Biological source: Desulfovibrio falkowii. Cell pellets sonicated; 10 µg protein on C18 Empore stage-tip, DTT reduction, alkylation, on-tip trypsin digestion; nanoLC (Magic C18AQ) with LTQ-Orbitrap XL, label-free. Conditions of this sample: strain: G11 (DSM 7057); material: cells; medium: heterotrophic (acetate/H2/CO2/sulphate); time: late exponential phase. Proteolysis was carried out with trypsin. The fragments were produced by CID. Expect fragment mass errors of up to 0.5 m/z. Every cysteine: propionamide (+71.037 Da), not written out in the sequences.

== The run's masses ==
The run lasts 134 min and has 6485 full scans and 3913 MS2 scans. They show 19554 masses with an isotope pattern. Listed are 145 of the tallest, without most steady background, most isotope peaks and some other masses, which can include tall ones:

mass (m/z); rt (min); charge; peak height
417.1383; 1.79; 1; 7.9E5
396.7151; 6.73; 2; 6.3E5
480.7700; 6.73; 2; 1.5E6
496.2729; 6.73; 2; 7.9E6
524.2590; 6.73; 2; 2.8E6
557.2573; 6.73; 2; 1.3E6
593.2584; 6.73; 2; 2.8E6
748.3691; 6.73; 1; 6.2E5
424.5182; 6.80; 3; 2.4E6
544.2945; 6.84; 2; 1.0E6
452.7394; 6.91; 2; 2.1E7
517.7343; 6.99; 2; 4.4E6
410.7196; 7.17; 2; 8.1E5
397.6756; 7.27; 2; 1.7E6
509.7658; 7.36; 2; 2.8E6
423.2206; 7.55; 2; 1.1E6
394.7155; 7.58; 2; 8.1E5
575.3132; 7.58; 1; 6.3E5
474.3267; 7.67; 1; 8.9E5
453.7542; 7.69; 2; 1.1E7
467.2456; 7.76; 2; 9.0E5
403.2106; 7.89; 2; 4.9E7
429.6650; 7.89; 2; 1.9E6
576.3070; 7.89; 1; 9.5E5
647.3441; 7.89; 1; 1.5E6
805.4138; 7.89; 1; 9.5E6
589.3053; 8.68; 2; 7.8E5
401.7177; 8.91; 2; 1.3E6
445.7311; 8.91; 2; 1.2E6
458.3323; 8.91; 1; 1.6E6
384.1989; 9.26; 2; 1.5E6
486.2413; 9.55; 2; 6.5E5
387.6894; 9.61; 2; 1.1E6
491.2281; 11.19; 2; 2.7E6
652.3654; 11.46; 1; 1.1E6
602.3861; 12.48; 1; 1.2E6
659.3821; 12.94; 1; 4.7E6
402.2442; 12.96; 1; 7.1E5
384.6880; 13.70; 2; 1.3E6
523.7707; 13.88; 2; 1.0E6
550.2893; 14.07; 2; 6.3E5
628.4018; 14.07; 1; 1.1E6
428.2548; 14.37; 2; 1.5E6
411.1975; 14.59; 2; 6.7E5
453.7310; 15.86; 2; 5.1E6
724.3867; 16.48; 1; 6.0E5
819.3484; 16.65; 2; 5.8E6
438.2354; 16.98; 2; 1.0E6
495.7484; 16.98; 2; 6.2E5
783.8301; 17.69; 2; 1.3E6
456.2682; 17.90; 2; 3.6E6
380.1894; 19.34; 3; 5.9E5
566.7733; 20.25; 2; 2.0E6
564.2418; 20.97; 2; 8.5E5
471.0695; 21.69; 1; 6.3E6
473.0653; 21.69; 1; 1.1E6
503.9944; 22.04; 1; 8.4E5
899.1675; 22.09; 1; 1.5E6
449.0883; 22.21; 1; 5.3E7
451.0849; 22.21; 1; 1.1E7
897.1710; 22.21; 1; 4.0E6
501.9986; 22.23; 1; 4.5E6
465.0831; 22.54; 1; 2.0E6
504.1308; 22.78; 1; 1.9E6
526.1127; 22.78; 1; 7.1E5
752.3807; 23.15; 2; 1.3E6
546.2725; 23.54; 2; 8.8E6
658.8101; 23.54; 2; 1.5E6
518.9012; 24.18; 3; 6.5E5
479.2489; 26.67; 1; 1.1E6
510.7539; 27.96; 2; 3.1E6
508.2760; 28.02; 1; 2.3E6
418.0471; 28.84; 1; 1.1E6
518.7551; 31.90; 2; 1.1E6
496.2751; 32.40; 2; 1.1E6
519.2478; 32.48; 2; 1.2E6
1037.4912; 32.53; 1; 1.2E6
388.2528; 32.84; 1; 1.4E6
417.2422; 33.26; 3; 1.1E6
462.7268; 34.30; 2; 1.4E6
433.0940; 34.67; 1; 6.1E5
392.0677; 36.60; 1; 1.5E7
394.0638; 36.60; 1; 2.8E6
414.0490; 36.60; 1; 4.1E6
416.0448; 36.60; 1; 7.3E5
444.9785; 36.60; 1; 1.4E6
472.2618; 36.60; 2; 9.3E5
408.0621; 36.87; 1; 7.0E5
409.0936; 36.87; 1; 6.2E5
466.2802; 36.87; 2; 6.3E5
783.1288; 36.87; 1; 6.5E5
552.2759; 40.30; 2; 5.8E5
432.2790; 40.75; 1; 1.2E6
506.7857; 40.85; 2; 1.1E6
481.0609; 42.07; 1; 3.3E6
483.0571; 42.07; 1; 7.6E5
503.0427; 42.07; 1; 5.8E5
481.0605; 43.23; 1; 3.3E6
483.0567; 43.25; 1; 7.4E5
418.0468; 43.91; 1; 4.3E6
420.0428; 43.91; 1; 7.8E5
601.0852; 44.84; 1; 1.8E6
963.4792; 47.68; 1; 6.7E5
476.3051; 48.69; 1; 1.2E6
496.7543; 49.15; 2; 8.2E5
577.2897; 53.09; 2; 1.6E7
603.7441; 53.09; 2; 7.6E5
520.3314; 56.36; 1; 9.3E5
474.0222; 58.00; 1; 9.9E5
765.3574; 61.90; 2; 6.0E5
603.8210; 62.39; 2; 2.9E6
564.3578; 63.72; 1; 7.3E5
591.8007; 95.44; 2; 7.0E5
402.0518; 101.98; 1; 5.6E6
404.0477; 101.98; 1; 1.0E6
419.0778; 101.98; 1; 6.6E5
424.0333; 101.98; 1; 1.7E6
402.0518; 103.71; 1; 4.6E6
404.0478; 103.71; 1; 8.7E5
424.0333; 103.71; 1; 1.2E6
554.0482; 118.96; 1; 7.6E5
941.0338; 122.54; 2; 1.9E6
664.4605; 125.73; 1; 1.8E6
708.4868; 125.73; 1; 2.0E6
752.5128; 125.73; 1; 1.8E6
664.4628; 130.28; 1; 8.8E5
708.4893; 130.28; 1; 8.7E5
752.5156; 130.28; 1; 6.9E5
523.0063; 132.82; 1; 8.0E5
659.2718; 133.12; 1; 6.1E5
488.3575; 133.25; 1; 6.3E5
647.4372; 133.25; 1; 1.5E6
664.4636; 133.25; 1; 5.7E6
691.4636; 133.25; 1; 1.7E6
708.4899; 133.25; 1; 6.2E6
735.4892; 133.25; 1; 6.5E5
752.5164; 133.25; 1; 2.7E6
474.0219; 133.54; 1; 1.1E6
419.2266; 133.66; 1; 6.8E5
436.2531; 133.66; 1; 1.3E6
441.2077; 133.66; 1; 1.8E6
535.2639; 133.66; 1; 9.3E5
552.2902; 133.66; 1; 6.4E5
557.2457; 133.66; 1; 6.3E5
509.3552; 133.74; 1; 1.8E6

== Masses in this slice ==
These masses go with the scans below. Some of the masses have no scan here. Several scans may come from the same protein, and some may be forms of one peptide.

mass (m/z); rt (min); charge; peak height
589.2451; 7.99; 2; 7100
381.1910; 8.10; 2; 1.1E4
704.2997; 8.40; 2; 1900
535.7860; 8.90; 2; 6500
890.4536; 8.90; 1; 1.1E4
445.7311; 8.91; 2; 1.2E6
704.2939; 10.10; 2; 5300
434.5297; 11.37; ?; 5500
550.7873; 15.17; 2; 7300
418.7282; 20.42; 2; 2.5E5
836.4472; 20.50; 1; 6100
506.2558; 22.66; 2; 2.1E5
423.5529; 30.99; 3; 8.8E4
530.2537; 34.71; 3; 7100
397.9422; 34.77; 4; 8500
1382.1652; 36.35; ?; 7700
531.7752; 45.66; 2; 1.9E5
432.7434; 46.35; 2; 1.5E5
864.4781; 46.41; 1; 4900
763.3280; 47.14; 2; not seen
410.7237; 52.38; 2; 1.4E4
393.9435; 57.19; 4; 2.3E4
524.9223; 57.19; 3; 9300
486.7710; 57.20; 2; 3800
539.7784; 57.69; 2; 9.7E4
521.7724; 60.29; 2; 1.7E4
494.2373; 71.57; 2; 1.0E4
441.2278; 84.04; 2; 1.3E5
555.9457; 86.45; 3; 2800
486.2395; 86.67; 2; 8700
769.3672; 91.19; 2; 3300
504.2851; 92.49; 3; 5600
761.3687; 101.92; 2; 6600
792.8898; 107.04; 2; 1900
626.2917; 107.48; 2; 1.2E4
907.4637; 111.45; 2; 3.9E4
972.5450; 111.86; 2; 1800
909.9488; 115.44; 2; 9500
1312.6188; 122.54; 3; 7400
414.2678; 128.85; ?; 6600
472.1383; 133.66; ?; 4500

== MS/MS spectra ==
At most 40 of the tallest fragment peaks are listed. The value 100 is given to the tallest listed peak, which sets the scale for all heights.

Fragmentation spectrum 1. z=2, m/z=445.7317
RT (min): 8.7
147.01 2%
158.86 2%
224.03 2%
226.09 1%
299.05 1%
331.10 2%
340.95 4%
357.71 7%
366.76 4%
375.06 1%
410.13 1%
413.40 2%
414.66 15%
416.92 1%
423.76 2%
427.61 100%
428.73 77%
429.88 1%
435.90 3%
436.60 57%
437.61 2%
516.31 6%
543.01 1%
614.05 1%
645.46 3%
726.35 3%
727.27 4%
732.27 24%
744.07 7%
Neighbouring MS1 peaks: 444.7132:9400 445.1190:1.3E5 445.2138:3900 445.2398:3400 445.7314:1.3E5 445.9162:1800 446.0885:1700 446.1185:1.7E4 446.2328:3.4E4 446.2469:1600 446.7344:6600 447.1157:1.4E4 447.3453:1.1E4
Peaks accounted for: 516.31 y5, 645.46 y6 +E, 732.27 y7 +S, 366.76 y7^2+, 744.07 b8, 357.71 y7-H2O^2+, 726.35 b8-H2O, 727.27 b8-NH3, 436.60 prec-H2O^2+
Peptide call: GTSEANAIK
Match confidence: 99%
Other possibilities: none close

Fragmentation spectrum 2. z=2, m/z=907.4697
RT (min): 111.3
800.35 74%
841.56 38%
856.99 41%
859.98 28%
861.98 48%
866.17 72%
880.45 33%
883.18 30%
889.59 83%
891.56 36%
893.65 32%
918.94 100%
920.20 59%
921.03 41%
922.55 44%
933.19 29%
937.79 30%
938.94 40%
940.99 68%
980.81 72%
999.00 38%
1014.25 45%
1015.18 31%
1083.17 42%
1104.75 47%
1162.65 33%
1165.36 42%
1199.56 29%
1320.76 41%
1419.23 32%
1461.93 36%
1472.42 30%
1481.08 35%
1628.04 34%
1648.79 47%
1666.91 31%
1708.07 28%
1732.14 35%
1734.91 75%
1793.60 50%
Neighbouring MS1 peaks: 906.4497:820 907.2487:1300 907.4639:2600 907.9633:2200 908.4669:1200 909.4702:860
Peaks accounted for: 800.35 y8
Peptide call: IEVALMDELPADDAIAK
Match confidence: 60%
Other possibilities: none close

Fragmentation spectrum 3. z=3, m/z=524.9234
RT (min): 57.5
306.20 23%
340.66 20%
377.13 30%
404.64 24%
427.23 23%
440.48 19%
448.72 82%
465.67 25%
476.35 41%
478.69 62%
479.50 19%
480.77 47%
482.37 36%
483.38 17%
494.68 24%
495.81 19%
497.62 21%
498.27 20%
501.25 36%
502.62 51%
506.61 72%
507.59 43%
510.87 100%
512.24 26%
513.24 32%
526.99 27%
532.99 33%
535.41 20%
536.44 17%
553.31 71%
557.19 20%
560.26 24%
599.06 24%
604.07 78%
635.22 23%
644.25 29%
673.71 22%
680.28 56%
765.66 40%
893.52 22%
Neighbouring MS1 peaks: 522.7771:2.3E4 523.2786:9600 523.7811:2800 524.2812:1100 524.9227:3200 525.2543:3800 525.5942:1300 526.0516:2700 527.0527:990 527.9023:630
Peaks accounted for: 306.20 y2 +MR, 377.13 y3 +A, 476.35 y4 +V, 680.28 y6 +FG, 340.66 y6^2+, 404.64 y7^2+ +K, 510.87 y9^2+ +PD, 604.07 y11^2+ +GE, 448.72 y12^3+ +H, 482.37 y13^3+ +T, 501.25 y14^3+ +G, 553.31 b6, 893.52 b9 +PDK, 599.06 b12^2+ +FGV
Peptide call: AGTHGEPDKFGVAMR
Match confidence: 99%
Other possibilities: none close

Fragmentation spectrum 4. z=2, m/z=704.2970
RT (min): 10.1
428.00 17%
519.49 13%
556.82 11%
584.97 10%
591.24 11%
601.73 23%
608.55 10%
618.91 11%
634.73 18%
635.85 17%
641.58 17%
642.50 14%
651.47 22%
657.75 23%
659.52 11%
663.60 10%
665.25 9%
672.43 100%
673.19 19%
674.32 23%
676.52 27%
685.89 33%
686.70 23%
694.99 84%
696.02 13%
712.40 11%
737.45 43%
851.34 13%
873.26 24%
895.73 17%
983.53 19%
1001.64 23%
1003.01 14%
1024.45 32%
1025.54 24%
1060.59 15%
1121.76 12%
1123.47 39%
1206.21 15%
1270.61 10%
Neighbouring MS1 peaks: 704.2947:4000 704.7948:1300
Peaks accounted for: 895.73 y9, 1024.45 y10 +E, 1123.47 y11 +V, 1270.61 y12 +M[Oxidation], 873.26 b8, 1001.64 b10 +GA, 983.53 b10-H2O, 694.99 prec-H2O^2+, 1025.54 y10 isotope
Peptide call: HM[Oxidation]VEGSTDGAMEK
Match confidence: 99%
Other possibilities: none close

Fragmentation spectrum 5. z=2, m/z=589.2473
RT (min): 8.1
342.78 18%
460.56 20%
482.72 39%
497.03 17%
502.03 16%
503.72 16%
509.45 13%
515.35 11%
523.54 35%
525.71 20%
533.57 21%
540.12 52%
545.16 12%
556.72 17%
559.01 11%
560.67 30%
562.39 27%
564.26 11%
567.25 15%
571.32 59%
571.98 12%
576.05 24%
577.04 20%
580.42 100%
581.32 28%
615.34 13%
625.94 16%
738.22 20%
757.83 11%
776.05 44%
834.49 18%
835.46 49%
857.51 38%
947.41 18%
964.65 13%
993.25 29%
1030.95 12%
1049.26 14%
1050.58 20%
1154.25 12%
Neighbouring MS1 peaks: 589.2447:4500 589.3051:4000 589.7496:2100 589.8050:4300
Peaks accounted for: 515.35 y4, 776.05 y6 +SC, 482.72 y8^2+ +GM, 540.12 y9^2+ +N, 857.51 b8, 947.41 y8-NH3, 580.42 prec-H2O^2+
Peptide call: VNGMSCGHCK
Match confidence: 99%
Other possibilities: none close

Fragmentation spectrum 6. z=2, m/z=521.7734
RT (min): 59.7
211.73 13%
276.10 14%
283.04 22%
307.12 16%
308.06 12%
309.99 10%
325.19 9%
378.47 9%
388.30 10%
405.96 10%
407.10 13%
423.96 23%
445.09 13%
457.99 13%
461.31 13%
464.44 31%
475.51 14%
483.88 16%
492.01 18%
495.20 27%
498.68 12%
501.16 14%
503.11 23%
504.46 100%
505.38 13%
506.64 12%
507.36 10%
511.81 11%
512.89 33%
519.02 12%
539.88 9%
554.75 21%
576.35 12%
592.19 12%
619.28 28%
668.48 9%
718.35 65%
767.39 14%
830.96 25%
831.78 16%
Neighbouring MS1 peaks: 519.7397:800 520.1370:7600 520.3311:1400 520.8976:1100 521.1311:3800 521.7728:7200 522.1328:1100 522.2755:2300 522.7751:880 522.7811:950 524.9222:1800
Peaks accounted for: 276.10 y2 +EK, 504.46 y4 +LD, 619.28 y5 +D, 718.35 y6 +V, 464.44 y8^2+ +PL, 325.19 b3 +NPL, 767.39 b7, 307.12 b3-H2O, 512.89 prec-H2O^2+, 505.38 y4 isotope
Peptide call: NPLVDLDEK
Match confidence: 99%
Other possibilities: none close

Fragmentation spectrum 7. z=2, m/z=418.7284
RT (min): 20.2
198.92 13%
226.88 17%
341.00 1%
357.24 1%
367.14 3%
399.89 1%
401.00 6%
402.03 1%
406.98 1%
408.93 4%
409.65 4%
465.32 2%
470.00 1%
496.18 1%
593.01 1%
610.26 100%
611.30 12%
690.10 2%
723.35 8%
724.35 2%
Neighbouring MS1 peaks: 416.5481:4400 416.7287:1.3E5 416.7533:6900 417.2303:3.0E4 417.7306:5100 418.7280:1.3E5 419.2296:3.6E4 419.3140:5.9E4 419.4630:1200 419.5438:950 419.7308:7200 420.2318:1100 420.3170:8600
Peaks accounted for: 367.14 y3 +GYK, 610.26 y5 +NE, 723.35 y6 +I, 226.88 b2 +LI, 198.92 a2, 409.65 prec-H2O^2+, 611.30 y5 isotope, 724.35 y6 isotope
Peptide call: LINEGYK
Match confidence: 99%
Other possibilities: none close

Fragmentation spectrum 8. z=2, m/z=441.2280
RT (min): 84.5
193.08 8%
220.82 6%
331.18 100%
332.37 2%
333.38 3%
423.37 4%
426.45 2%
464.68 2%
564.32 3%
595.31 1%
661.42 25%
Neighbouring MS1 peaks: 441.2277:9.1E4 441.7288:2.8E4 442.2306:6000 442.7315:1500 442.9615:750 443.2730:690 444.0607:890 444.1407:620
Peaks accounted for: 564.32 y4, 661.42 y5 +P, 331.18 y5^2+, 193.08 a2
Peptide call: GYPFELR
Match confidence: 90%
Other possibilities: none close

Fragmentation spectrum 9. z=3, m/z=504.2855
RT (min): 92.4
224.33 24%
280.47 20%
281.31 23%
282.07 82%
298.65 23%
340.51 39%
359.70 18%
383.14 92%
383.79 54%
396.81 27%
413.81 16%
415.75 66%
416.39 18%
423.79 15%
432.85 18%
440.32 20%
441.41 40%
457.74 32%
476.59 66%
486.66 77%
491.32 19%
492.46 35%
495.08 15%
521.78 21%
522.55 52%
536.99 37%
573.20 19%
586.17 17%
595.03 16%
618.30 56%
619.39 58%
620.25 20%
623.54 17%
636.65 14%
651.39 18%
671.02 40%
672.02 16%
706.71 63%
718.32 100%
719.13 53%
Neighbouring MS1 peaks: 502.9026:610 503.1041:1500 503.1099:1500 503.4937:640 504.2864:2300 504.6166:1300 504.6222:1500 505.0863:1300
Peaks accounted for: 619.39 y5, 718.32 y6 +V, 359.70 y6^2+, 416.39 y7^2+ +L, 521.78 y9^2+ +NP, 586.17 y10^2+ +K, 671.02 y12^2+ +GI, 706.71 y13^2+ +A, 340.51 b7^2+, 618.30 b12^2+, 620.25 y5 isotope, 719.13 y6 isotope
Peptide call: VAGIKNPLVDLDEK
Match confidence: 99%
Other possibilities: none close

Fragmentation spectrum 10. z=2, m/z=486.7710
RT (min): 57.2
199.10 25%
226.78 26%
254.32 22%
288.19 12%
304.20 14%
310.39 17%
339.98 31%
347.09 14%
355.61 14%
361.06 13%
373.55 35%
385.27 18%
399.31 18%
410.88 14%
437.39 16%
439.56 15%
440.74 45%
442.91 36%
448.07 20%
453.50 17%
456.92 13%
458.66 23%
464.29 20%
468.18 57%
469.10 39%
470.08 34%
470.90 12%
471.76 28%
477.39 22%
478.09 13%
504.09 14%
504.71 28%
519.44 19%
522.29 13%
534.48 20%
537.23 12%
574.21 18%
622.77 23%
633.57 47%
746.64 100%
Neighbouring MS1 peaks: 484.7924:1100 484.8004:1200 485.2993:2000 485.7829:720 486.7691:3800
Peaks accounted for: 304.20 y2 +ER, 534.48 y4 +DD, 633.57 y5 +V, 746.64 y6 +L, 439.56 b4, 478.09 prec-H2O^2+
Peptide call: ILLVDDER
Match confidence: 90%
Other possibilities: none close

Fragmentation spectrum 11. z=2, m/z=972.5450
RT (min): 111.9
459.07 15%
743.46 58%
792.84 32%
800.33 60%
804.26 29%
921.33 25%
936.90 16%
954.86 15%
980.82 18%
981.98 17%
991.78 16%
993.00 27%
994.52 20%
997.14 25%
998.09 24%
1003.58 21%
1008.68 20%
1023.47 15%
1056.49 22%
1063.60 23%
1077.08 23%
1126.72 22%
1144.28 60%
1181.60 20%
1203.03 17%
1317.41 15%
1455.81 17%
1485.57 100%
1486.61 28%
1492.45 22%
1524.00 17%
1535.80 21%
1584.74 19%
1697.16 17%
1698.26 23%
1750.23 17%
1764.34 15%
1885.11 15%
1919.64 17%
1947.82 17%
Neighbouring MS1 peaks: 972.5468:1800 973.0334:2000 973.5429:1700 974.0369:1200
Peaks accounted for: 800.33 y7, 1317.41 y12, 1485.57 y14 +PA, 743.46 y14^2+, 1584.74 y15 +V, 792.84 y15^2+, 459.07 b4, 1144.28 b11, 1486.61 y14 isotope
Peptide call: VFIVPADSTLTPQDVLTK
Match confidence: 90%
Other possibilities: none close

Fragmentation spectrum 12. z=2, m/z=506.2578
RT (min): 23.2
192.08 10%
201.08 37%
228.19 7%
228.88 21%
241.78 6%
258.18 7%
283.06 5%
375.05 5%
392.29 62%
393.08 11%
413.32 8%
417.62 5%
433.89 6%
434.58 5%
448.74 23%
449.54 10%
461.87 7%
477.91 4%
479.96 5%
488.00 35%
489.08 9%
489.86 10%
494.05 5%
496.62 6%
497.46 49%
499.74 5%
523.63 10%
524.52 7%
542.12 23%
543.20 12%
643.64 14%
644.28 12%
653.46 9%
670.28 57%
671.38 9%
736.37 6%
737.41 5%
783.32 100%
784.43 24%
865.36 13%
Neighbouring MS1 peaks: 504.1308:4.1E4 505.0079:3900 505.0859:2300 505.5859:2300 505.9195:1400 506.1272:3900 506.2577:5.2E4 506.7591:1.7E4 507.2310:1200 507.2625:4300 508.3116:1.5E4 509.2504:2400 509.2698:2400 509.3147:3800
Peaks accounted for: 413.32 y3 +HEK, 542.12 y4 +E, 670.28 y5 +Q, 783.32 y6 +L, 392.29 y6^2+, 448.74 y7^2+ +I, 228.88 b2 +DI, 736.37 b6, 865.36 b7 +E, 258.18 y2-H2O, 201.08 a2, 497.46 prec-H2O^2+, 671.38 y5 isotope, 784.43 y6 isotope
Peptide call: DILQEHEK
Match confidence: 99%
Other possibilities: none close

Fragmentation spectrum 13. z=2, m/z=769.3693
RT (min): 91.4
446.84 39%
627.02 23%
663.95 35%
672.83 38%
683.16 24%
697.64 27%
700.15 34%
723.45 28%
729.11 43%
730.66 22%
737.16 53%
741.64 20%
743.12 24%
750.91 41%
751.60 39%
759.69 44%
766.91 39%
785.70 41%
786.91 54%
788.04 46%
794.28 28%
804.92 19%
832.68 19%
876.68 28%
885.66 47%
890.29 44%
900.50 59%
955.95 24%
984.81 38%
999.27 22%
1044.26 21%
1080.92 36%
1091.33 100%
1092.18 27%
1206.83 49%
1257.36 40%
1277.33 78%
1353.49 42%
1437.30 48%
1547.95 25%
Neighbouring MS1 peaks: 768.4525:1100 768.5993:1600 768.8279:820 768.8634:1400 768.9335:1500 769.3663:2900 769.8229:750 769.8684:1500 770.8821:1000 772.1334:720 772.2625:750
Peaks accounted for: 1091.33 y8, 1277.33 y10 +AD, 446.84 b4, 627.02 y5-H2O, 1092.18 y8 isotope
Peptide call: LM[Oxidation]ADPYWQELQK
Match confidence: 90%
Other possibilities: none close

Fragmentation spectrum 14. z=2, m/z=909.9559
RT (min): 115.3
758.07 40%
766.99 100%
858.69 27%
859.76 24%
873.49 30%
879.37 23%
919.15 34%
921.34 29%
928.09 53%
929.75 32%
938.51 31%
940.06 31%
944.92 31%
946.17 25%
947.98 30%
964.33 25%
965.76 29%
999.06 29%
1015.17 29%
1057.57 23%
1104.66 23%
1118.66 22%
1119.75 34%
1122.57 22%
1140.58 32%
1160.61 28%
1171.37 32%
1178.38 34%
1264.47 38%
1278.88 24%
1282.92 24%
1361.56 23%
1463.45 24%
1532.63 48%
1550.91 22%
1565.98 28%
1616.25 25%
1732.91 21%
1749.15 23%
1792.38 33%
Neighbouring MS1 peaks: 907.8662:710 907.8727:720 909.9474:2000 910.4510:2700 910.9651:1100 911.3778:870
Peaks accounted for: 1160.61 y10, 1532.63 y14, 766.99 y14^2+, 873.49 b9, 1057.57 b11-H2O
Peptide call: TGQPAGFDVDSLNWIAK
Match confidence: 90%
Other possibilities: none close

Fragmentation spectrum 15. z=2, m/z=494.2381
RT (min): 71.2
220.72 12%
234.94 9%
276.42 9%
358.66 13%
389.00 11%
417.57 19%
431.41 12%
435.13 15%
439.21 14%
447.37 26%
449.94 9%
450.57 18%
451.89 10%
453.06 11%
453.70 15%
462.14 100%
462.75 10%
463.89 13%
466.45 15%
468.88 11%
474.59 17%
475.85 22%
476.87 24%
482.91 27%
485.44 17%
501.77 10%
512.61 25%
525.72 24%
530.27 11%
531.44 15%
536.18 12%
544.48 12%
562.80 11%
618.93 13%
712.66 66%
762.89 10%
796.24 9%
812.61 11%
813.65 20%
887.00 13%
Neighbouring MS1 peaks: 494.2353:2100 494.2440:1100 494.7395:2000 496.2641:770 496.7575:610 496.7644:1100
Peaks accounted for: 712.66 y5, 276.42 b3 +M[Oxidation]GA, 439.21 b4 +Y, 813.65 b7 +NFL, 485.44 prec-H2O^2+
Peptide call: M[Oxidation]GAYNFLR
Match confidence: 95%
Other possibilities: none close

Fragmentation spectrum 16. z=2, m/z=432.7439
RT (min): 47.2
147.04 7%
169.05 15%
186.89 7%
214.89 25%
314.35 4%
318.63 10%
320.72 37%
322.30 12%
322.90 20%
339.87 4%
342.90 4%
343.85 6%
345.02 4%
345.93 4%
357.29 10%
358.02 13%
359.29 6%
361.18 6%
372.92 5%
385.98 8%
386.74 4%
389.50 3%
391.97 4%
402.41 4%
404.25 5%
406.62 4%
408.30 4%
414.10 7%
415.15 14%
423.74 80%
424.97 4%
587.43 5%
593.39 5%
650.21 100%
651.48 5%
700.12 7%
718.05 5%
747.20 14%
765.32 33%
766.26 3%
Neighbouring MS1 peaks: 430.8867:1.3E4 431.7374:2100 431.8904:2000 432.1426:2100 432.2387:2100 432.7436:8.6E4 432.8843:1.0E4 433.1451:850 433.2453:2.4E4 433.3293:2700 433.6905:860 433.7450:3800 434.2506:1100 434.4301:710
Peaks accounted for: 147.04 y1 +K, 593.39 y5, 650.21 y6 +G, 765.32 y7 +D, 214.89 b2 +VD, 747.20 y7-H2O, 700.12 b7-H2O, 186.89 a2, 423.74 prec-H2O^2+, 766.26 y7 isotope
Peptide call: VDGGYLIK
Match confidence: 98%
Other possibilities: none close

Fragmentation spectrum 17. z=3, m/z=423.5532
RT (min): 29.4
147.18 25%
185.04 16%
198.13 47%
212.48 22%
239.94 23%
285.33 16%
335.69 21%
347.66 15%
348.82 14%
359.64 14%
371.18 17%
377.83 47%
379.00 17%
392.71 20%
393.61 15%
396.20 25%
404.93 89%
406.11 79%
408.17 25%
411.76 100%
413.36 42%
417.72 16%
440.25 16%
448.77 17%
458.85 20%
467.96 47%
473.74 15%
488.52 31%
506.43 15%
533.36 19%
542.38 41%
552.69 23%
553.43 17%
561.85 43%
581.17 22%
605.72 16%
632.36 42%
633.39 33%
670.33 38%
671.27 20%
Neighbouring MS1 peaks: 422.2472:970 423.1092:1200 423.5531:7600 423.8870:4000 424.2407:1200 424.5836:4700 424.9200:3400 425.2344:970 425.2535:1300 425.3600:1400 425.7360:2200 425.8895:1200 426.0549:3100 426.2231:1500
Compared with scan 12, the neutral mass is about 257.14 Da heavier. Shared peaks include that scan's y3, y4, y5 and y7^2+.
Peaks accounted for: 147.18 y1 +K, 413.36 y3 +HE, 542.38 y4 +E, 670.33 y5 +Q, 335.69 y5^2+, 448.77 y7^2+ +IL, 506.43 y8^2+ +D, 561.85 b9^2+, 396.20 y3-NH3, 488.52 b8-H2O^2+, 417.72 prec-H2O^3+, 671.27 y5 isotope
Peptide call: EKDILQEHEK
Match confidence: 99%
Other possibilities: none close

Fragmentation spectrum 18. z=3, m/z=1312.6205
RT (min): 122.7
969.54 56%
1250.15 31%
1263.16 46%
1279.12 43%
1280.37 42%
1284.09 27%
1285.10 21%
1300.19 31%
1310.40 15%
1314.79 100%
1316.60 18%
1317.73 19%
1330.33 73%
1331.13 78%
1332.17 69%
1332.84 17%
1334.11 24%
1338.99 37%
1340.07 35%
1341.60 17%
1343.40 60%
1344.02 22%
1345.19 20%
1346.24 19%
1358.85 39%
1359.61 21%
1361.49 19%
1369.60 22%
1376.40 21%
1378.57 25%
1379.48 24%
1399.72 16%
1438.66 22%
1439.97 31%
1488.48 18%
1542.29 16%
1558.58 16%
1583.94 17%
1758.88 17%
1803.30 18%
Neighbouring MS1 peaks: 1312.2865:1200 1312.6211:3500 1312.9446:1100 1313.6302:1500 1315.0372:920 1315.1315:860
Peaks accounted for: -
Peptide call: no confident match

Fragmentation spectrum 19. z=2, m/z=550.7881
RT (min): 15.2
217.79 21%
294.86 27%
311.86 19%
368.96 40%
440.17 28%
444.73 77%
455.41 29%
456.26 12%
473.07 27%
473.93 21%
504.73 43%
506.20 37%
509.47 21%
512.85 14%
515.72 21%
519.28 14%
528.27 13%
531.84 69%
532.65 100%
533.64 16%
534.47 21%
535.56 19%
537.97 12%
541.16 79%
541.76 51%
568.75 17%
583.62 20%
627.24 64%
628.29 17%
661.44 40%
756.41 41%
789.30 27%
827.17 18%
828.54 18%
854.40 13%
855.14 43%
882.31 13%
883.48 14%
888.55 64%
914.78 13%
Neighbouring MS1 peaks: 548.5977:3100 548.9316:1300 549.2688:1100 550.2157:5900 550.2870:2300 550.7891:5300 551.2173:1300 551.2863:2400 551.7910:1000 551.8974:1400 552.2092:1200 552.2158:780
Peaks accounted for: 661.44 y7, 789.30 y8 +Q, 888.55 y9 +V, 444.73 y9^2+, 440.17 b4, 855.14 b9, 541.76 prec-H2O^2+
Peptide call: IVVQGGEGDAR
Match confidence: 90%
Other possibilities: none close

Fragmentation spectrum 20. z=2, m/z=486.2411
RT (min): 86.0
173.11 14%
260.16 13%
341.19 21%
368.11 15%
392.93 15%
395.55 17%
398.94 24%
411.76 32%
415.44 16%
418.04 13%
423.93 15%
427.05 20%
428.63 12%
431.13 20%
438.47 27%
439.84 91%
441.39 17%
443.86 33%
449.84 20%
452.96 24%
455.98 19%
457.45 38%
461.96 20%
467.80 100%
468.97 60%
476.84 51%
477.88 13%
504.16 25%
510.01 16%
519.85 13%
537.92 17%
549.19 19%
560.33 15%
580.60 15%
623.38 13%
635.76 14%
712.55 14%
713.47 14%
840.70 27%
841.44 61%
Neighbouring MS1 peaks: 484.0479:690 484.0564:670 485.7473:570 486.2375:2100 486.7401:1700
Peaks accounted for: 549.19 y4, 712.55 y5 +Y, 260.16 b3 +MGA, 476.84 prec-H2O^2+
Peptide call: MGAYNFLR
Match confidence: 90%
Other possibilities: none close

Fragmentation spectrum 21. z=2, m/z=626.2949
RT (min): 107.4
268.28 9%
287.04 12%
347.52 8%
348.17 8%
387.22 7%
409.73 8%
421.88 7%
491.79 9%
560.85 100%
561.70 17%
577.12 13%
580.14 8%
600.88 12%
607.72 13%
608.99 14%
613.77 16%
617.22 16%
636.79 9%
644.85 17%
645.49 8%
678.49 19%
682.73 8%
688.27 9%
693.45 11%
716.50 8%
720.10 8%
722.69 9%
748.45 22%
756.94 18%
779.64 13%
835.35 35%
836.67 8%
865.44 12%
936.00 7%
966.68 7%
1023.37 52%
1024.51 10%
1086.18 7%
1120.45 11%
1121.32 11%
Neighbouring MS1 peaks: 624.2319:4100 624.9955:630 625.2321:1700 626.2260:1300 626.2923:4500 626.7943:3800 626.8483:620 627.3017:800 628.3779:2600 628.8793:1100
Peaks accounted for: 387.22 y3 +VLR, 720.10 y6 +GFE, 835.35 y7 +D, 1023.37 y9 +GM, 1120.45 y10 +P, 560.85 y10^2+, 865.44 b8, 617.22 prec-H2O^2+, 1024.51 y9 isotope
Peptide call: MPGMDGFEVLR
Match confidence: 99%
Other possibilities: none close

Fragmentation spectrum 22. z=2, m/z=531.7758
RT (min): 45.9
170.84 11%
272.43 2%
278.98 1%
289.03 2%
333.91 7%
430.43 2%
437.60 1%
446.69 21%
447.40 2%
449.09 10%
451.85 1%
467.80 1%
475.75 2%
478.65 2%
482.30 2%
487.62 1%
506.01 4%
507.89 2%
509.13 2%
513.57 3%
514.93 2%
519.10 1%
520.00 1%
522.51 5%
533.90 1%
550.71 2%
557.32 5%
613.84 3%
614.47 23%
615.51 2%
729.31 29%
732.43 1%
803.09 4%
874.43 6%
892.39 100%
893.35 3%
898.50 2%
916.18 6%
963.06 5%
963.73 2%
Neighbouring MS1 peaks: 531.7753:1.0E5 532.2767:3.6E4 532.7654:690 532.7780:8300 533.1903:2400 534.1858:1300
Peaks accounted for: 557.32 y5, 614.47 y6 +G, 729.31 y7 +D, 892.39 y8 +Y, 446.69 y8^2+, 482.30 y9^2+ +A, 170.84 b2 +VA, 333.91 b3 +Y, 449.09 b4 +D, 506.01 b5 +G, 803.09 b8 +PEA, 916.18 b9 +L, 874.43 y8-H2O, 615.51 y6 isotope, 893.35 y8 isotope
Peptide call: VAYDGPEALK
Match confidence: 99%
Other possibilities: none close

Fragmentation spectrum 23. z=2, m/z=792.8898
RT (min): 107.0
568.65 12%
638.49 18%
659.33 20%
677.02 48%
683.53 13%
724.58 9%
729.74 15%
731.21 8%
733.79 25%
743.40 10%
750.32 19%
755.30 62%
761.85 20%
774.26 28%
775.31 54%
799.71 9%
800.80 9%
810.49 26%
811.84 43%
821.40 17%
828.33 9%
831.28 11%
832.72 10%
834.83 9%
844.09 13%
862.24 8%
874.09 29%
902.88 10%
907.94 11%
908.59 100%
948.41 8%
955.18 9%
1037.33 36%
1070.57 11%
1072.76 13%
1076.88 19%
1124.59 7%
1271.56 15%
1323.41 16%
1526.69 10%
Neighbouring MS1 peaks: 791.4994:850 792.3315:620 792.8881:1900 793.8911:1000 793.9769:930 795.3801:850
Peaks accounted for: 908.59 y7, 1037.33 y8 +E, 1124.59 y9 +S, 1271.56 y10 +F, 743.40 y12^2+ +VD, 677.02 b6, 774.26 b7 +P, 1323.41 b11, 659.33 b6-H2O
Peptide call: VVDFSEPYWTVSR
Match confidence: 99%
Other possibilities: none close

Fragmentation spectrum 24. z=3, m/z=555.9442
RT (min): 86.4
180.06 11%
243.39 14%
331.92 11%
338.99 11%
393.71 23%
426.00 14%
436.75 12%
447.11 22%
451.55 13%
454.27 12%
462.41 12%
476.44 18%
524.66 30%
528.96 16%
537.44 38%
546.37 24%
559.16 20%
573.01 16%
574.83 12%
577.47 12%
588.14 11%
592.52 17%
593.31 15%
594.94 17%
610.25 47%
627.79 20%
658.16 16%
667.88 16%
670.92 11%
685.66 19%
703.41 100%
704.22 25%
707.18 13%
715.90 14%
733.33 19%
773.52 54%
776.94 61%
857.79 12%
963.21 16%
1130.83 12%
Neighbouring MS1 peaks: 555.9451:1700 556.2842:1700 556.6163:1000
Peaks accounted for: 773.52 y6, 610.25 y9^2+ +PYW, 667.88 y10^2+ +D, 703.41 y11^2+ +A, 776.94 y12^2+ +M[Oxidation], 707.18 b6, 447.11 b4 or b7^2+
Peptide call: LM[Oxidation]ADPYWQELQKK
Match confidence: 90%
Other possibilities: none close

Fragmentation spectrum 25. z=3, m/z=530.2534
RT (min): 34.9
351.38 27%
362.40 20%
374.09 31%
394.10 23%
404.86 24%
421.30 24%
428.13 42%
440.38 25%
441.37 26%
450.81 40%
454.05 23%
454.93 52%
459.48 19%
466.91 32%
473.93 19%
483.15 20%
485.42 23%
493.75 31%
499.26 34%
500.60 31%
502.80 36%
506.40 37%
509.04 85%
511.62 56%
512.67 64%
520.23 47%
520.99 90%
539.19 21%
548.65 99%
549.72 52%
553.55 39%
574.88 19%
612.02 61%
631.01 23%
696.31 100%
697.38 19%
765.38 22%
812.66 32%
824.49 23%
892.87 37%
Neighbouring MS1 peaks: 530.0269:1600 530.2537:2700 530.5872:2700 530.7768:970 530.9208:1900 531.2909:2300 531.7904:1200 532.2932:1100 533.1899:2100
Peaks accounted for: 824.49 y7, 612.02 y11^2+, 553.55 b6, 765.38 b8 +PD, 520.99 b10^2+ +KF
Peptide call: AGTHGEPDKFGVAM[Oxidation]R
Match confidence: 90%
Other possibilities: none close

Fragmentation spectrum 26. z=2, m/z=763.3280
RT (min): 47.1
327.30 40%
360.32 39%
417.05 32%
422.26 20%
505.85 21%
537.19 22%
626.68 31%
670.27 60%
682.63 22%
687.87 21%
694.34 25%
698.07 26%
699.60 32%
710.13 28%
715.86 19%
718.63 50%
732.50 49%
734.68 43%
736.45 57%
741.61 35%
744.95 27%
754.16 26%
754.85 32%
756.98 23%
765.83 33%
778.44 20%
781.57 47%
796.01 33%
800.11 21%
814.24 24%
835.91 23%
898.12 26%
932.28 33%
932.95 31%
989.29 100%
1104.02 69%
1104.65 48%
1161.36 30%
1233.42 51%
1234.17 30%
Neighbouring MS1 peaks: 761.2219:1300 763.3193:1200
Peaks accounted for: 736.45 y6, 932.28 y8 +PV, 989.29 y9 +G, 1104.65 y10 +D, 1233.42 y11 +E, 422.26 b3 +YEE, 537.19 b4 +D, 754.16 prec-H2O^2+
Peptide call: YEEDGPVDM[Oxidation]DALR
Match confidence: 90%
Other possibilities: none close

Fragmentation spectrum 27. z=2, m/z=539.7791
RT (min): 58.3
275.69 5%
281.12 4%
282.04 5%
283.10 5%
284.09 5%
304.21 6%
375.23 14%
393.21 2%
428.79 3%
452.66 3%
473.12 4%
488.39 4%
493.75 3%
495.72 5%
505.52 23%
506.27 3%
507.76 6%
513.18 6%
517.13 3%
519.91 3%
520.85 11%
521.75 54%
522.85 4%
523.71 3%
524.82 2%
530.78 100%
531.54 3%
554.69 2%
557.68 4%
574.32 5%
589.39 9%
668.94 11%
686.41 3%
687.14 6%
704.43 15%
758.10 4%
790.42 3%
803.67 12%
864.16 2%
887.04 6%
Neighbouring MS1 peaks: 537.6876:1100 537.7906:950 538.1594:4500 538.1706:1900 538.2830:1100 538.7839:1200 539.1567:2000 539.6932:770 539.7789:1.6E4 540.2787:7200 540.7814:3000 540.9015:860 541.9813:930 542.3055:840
Peaks accounted for: 304.21 y2 +ER, 488.39 y4 +LA, 589.39 y5 +T, 803.67 y7 +VD, 574.32 b5-NH3, 375.23 y3 or b3, 704.43 y6 or b6, 530.78 prec-H2O^2+
Peptide call: QFVDTLAER
Match confidence: 99%
Other possibilities: none close

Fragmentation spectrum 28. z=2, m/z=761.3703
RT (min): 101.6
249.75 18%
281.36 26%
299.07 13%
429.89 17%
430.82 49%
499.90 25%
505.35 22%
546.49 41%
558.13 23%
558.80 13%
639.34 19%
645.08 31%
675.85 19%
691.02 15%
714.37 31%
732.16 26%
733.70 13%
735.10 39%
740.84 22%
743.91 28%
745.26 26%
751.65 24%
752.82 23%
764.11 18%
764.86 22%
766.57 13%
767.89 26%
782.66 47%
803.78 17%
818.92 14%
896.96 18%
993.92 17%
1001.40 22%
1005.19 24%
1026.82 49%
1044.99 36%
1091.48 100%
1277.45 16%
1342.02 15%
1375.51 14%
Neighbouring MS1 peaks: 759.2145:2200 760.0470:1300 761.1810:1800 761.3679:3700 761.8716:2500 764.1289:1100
Against scan 13, this peptide measures about 16.00 Da lighter. The peaks in common include scan 13's y8 and y10. Moved by the same mass: that scan's b4 to 430.82.
Peaks accounted for: 645.08 y5, 1091.48 y8 +PYW, 546.49 y8^2+, 1277.45 y10 +AD, 639.34 y10^2+, 430.82 b4, 691.02 b6 +PY, 1005.19 b8 +WQ, 1375.51 b11 +ELQ, 499.90 a5 or y4-NH3
Peptide call: LMADPYWQELQK
Match confidence: 95%
Other possibilities: none close

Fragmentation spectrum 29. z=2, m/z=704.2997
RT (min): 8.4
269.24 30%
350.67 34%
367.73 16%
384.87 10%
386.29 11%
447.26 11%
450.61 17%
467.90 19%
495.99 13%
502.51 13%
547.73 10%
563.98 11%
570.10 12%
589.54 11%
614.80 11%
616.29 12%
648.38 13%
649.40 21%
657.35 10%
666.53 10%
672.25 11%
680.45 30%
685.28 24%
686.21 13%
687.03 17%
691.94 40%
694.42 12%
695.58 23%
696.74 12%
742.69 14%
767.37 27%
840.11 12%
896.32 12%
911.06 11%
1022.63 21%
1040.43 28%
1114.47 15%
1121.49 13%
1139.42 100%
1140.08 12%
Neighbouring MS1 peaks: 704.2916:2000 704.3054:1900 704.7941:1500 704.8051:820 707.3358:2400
Peaks accounted for: 666.53 y6, 767.37 y7 +T, 1040.43 y10 +EGS, 1139.42 y11 +V, 269.24 b2 +HM, 648.38 y6-H2O, 1121.49 y11-H2O, 896.32 b9-H2O, 1114.47 b11-H2O, 695.58 prec-H2O^2+
Peptide call: HMVEGSTDGAM[Oxidation]EK
Match confidence: 90%
Other possibilities: none close

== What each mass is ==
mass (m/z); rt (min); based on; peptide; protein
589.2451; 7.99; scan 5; VNGMSCGHCK; HMA domain-containing protein (A0ABQ0E557)
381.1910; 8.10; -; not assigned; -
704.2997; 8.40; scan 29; HMVEGSTDGAM[Oxidation]EK; Desulfoferrodoxin (A0ABQ0E4V9)
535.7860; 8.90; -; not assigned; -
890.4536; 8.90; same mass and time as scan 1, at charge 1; GTSEANAIK; ABC transporter substrate-binding protein (A0ABQ0E5D5)
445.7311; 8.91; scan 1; GTSEANAIK; ABC transporter substrate-binding protein (A0ABQ0E5D5)
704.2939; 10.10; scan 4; HM[Oxidation]VEGSTDGAMEK; Desulfoferrodoxin (A0ABQ0E4V9)
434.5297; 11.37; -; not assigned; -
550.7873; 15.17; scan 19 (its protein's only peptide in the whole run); IVVQGGEGDAR; Uncharacterized protein (A0ABQ0E7C7) (rests on one peptide)
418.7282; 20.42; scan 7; LINEGYK; ABC transporter substrate-binding protein (A0ABQ0E5D5)
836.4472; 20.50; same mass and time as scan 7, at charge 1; LINEGYK; ABC transporter substrate-binding protein (A0ABQ0E5D5)
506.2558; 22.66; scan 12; DILQEHEK; Response regulator (A0ABQ0E978)
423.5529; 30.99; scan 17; EKDILQEHEK; Response regulator (A0ABQ0E978)
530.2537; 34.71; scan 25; AGTHGEPDKFGVAM[Oxidation]R; ABC transporter substrate-binding protein (A0ABQ0E5D5)
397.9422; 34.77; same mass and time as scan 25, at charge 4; AGTHGEPDKFGVAM[Oxidation]R; ABC transporter substrate-binding protein (A0ABQ0E5D5)
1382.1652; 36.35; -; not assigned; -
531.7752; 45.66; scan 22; VAYDGPEALK; Response regulator (A0ABQ0E978)
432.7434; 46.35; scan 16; VDGGYLIK; Desulfoferrodoxin (A0ABQ0E4V9)
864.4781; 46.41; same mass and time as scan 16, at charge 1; VDGGYLIK; Desulfoferrodoxin (A0ABQ0E4V9)
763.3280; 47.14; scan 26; YEEDGPVDM[Oxidation]DALR; HMA domain-containing protein (A0ABQ0E557)
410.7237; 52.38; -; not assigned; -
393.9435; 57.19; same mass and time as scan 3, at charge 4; AGTHGEPDKFGVAMR; ABC transporter substrate-binding protein (A0ABQ0E5D5)
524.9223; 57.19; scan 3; AGTHGEPDKFGVAMR; ABC transporter substrate-binding protein (A0ABQ0E5D5)
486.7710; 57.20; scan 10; ILLVDDER; Response regulator (A0ABQ0E978)
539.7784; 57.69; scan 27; QFVDTLAER; Response regulator (A0ABQ0E978)
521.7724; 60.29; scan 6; NPLVDLDEK; HMA domain-containing protein (A0ABQ0E557)
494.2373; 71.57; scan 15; M[Oxidation]GAYNFLR; Response regulator (A0ABQ0E978)
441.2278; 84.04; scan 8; GYPFELR; ABC transporter substrate-binding protein (A0ABQ0E5D5)
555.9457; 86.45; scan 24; LM[Oxidation]ADPYWQELQKK; ABC transporter substrate-binding protein (A0ABQ0E5D5)
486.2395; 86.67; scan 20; MGAYNFLR; Response regulator (A0ABQ0E978)
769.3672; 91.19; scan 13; LM[Oxidation]ADPYWQELQK; ABC transporter substrate-binding protein (A0ABQ0E5D5)
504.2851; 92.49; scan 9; VAGIKNPLVDLDEK; HMA domain-containing protein (A0ABQ0E557)
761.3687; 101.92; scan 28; LMADPYWQELQK; ABC transporter substrate-binding protein (A0ABQ0E5D5)
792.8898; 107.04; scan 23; VVDFSEPYWTVSR; ABC transporter substrate-binding protein (A0ABQ0E5D5)
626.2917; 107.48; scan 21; MPGMDGFEVLR; Response regulator (A0ABQ0E978)
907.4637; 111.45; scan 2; IEVALMDELPADDAIAK (uncertain); ABC transporter substrate-binding protein (A0ABQ0E5D5), if the peptide is right
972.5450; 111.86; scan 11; VFIVPADSTLTPQDVLTK; ABC transporter substrate-binding protein (A0ABQ0E5D5)
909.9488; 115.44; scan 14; TGQPAGFDVDSLNWIAK; ABC transporter substrate-binding protein (A0ABQ0E5D5)
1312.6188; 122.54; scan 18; not assigned; -
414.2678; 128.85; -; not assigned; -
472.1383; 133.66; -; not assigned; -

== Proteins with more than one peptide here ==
- Scans 1, 3, 7, 8, 11, 13, 14, 23, 24, 25 and 28: 9 peptides of ABC transporter substrate-binding protein (Defa_04420, A0ABQ0E5D5). These scans cover residues 43-59, 100-130, 139-147, 154-160, 200-214, 223-229 and 231-243 of its 247 residues. Scan 2 may belong here too.
- Scans 4, 16 and 29: 2 peptides of Desulfoferrodoxin (Defa_01790, A0ABQ0E4V9). These scans cover residues 36-48 and 56-63 of its 126 residues.
- Scans 5, 6, 9 and 26: 4 peptides of HMA domain-containing protein (Defa_03180, A0ABQ0E557). These scans cover residues 6-15, 25-38 and 42-54 of its 65 residues.
- Scans 10, 12, 15, 17, 20, 21, 22 and 27: 7 peptides of Response regulator (Defa_17200, A0ABQ0E978). These scans cover residues 8-24, 34-43, 58-68, 97-104 and 148-157 of its 157 residues.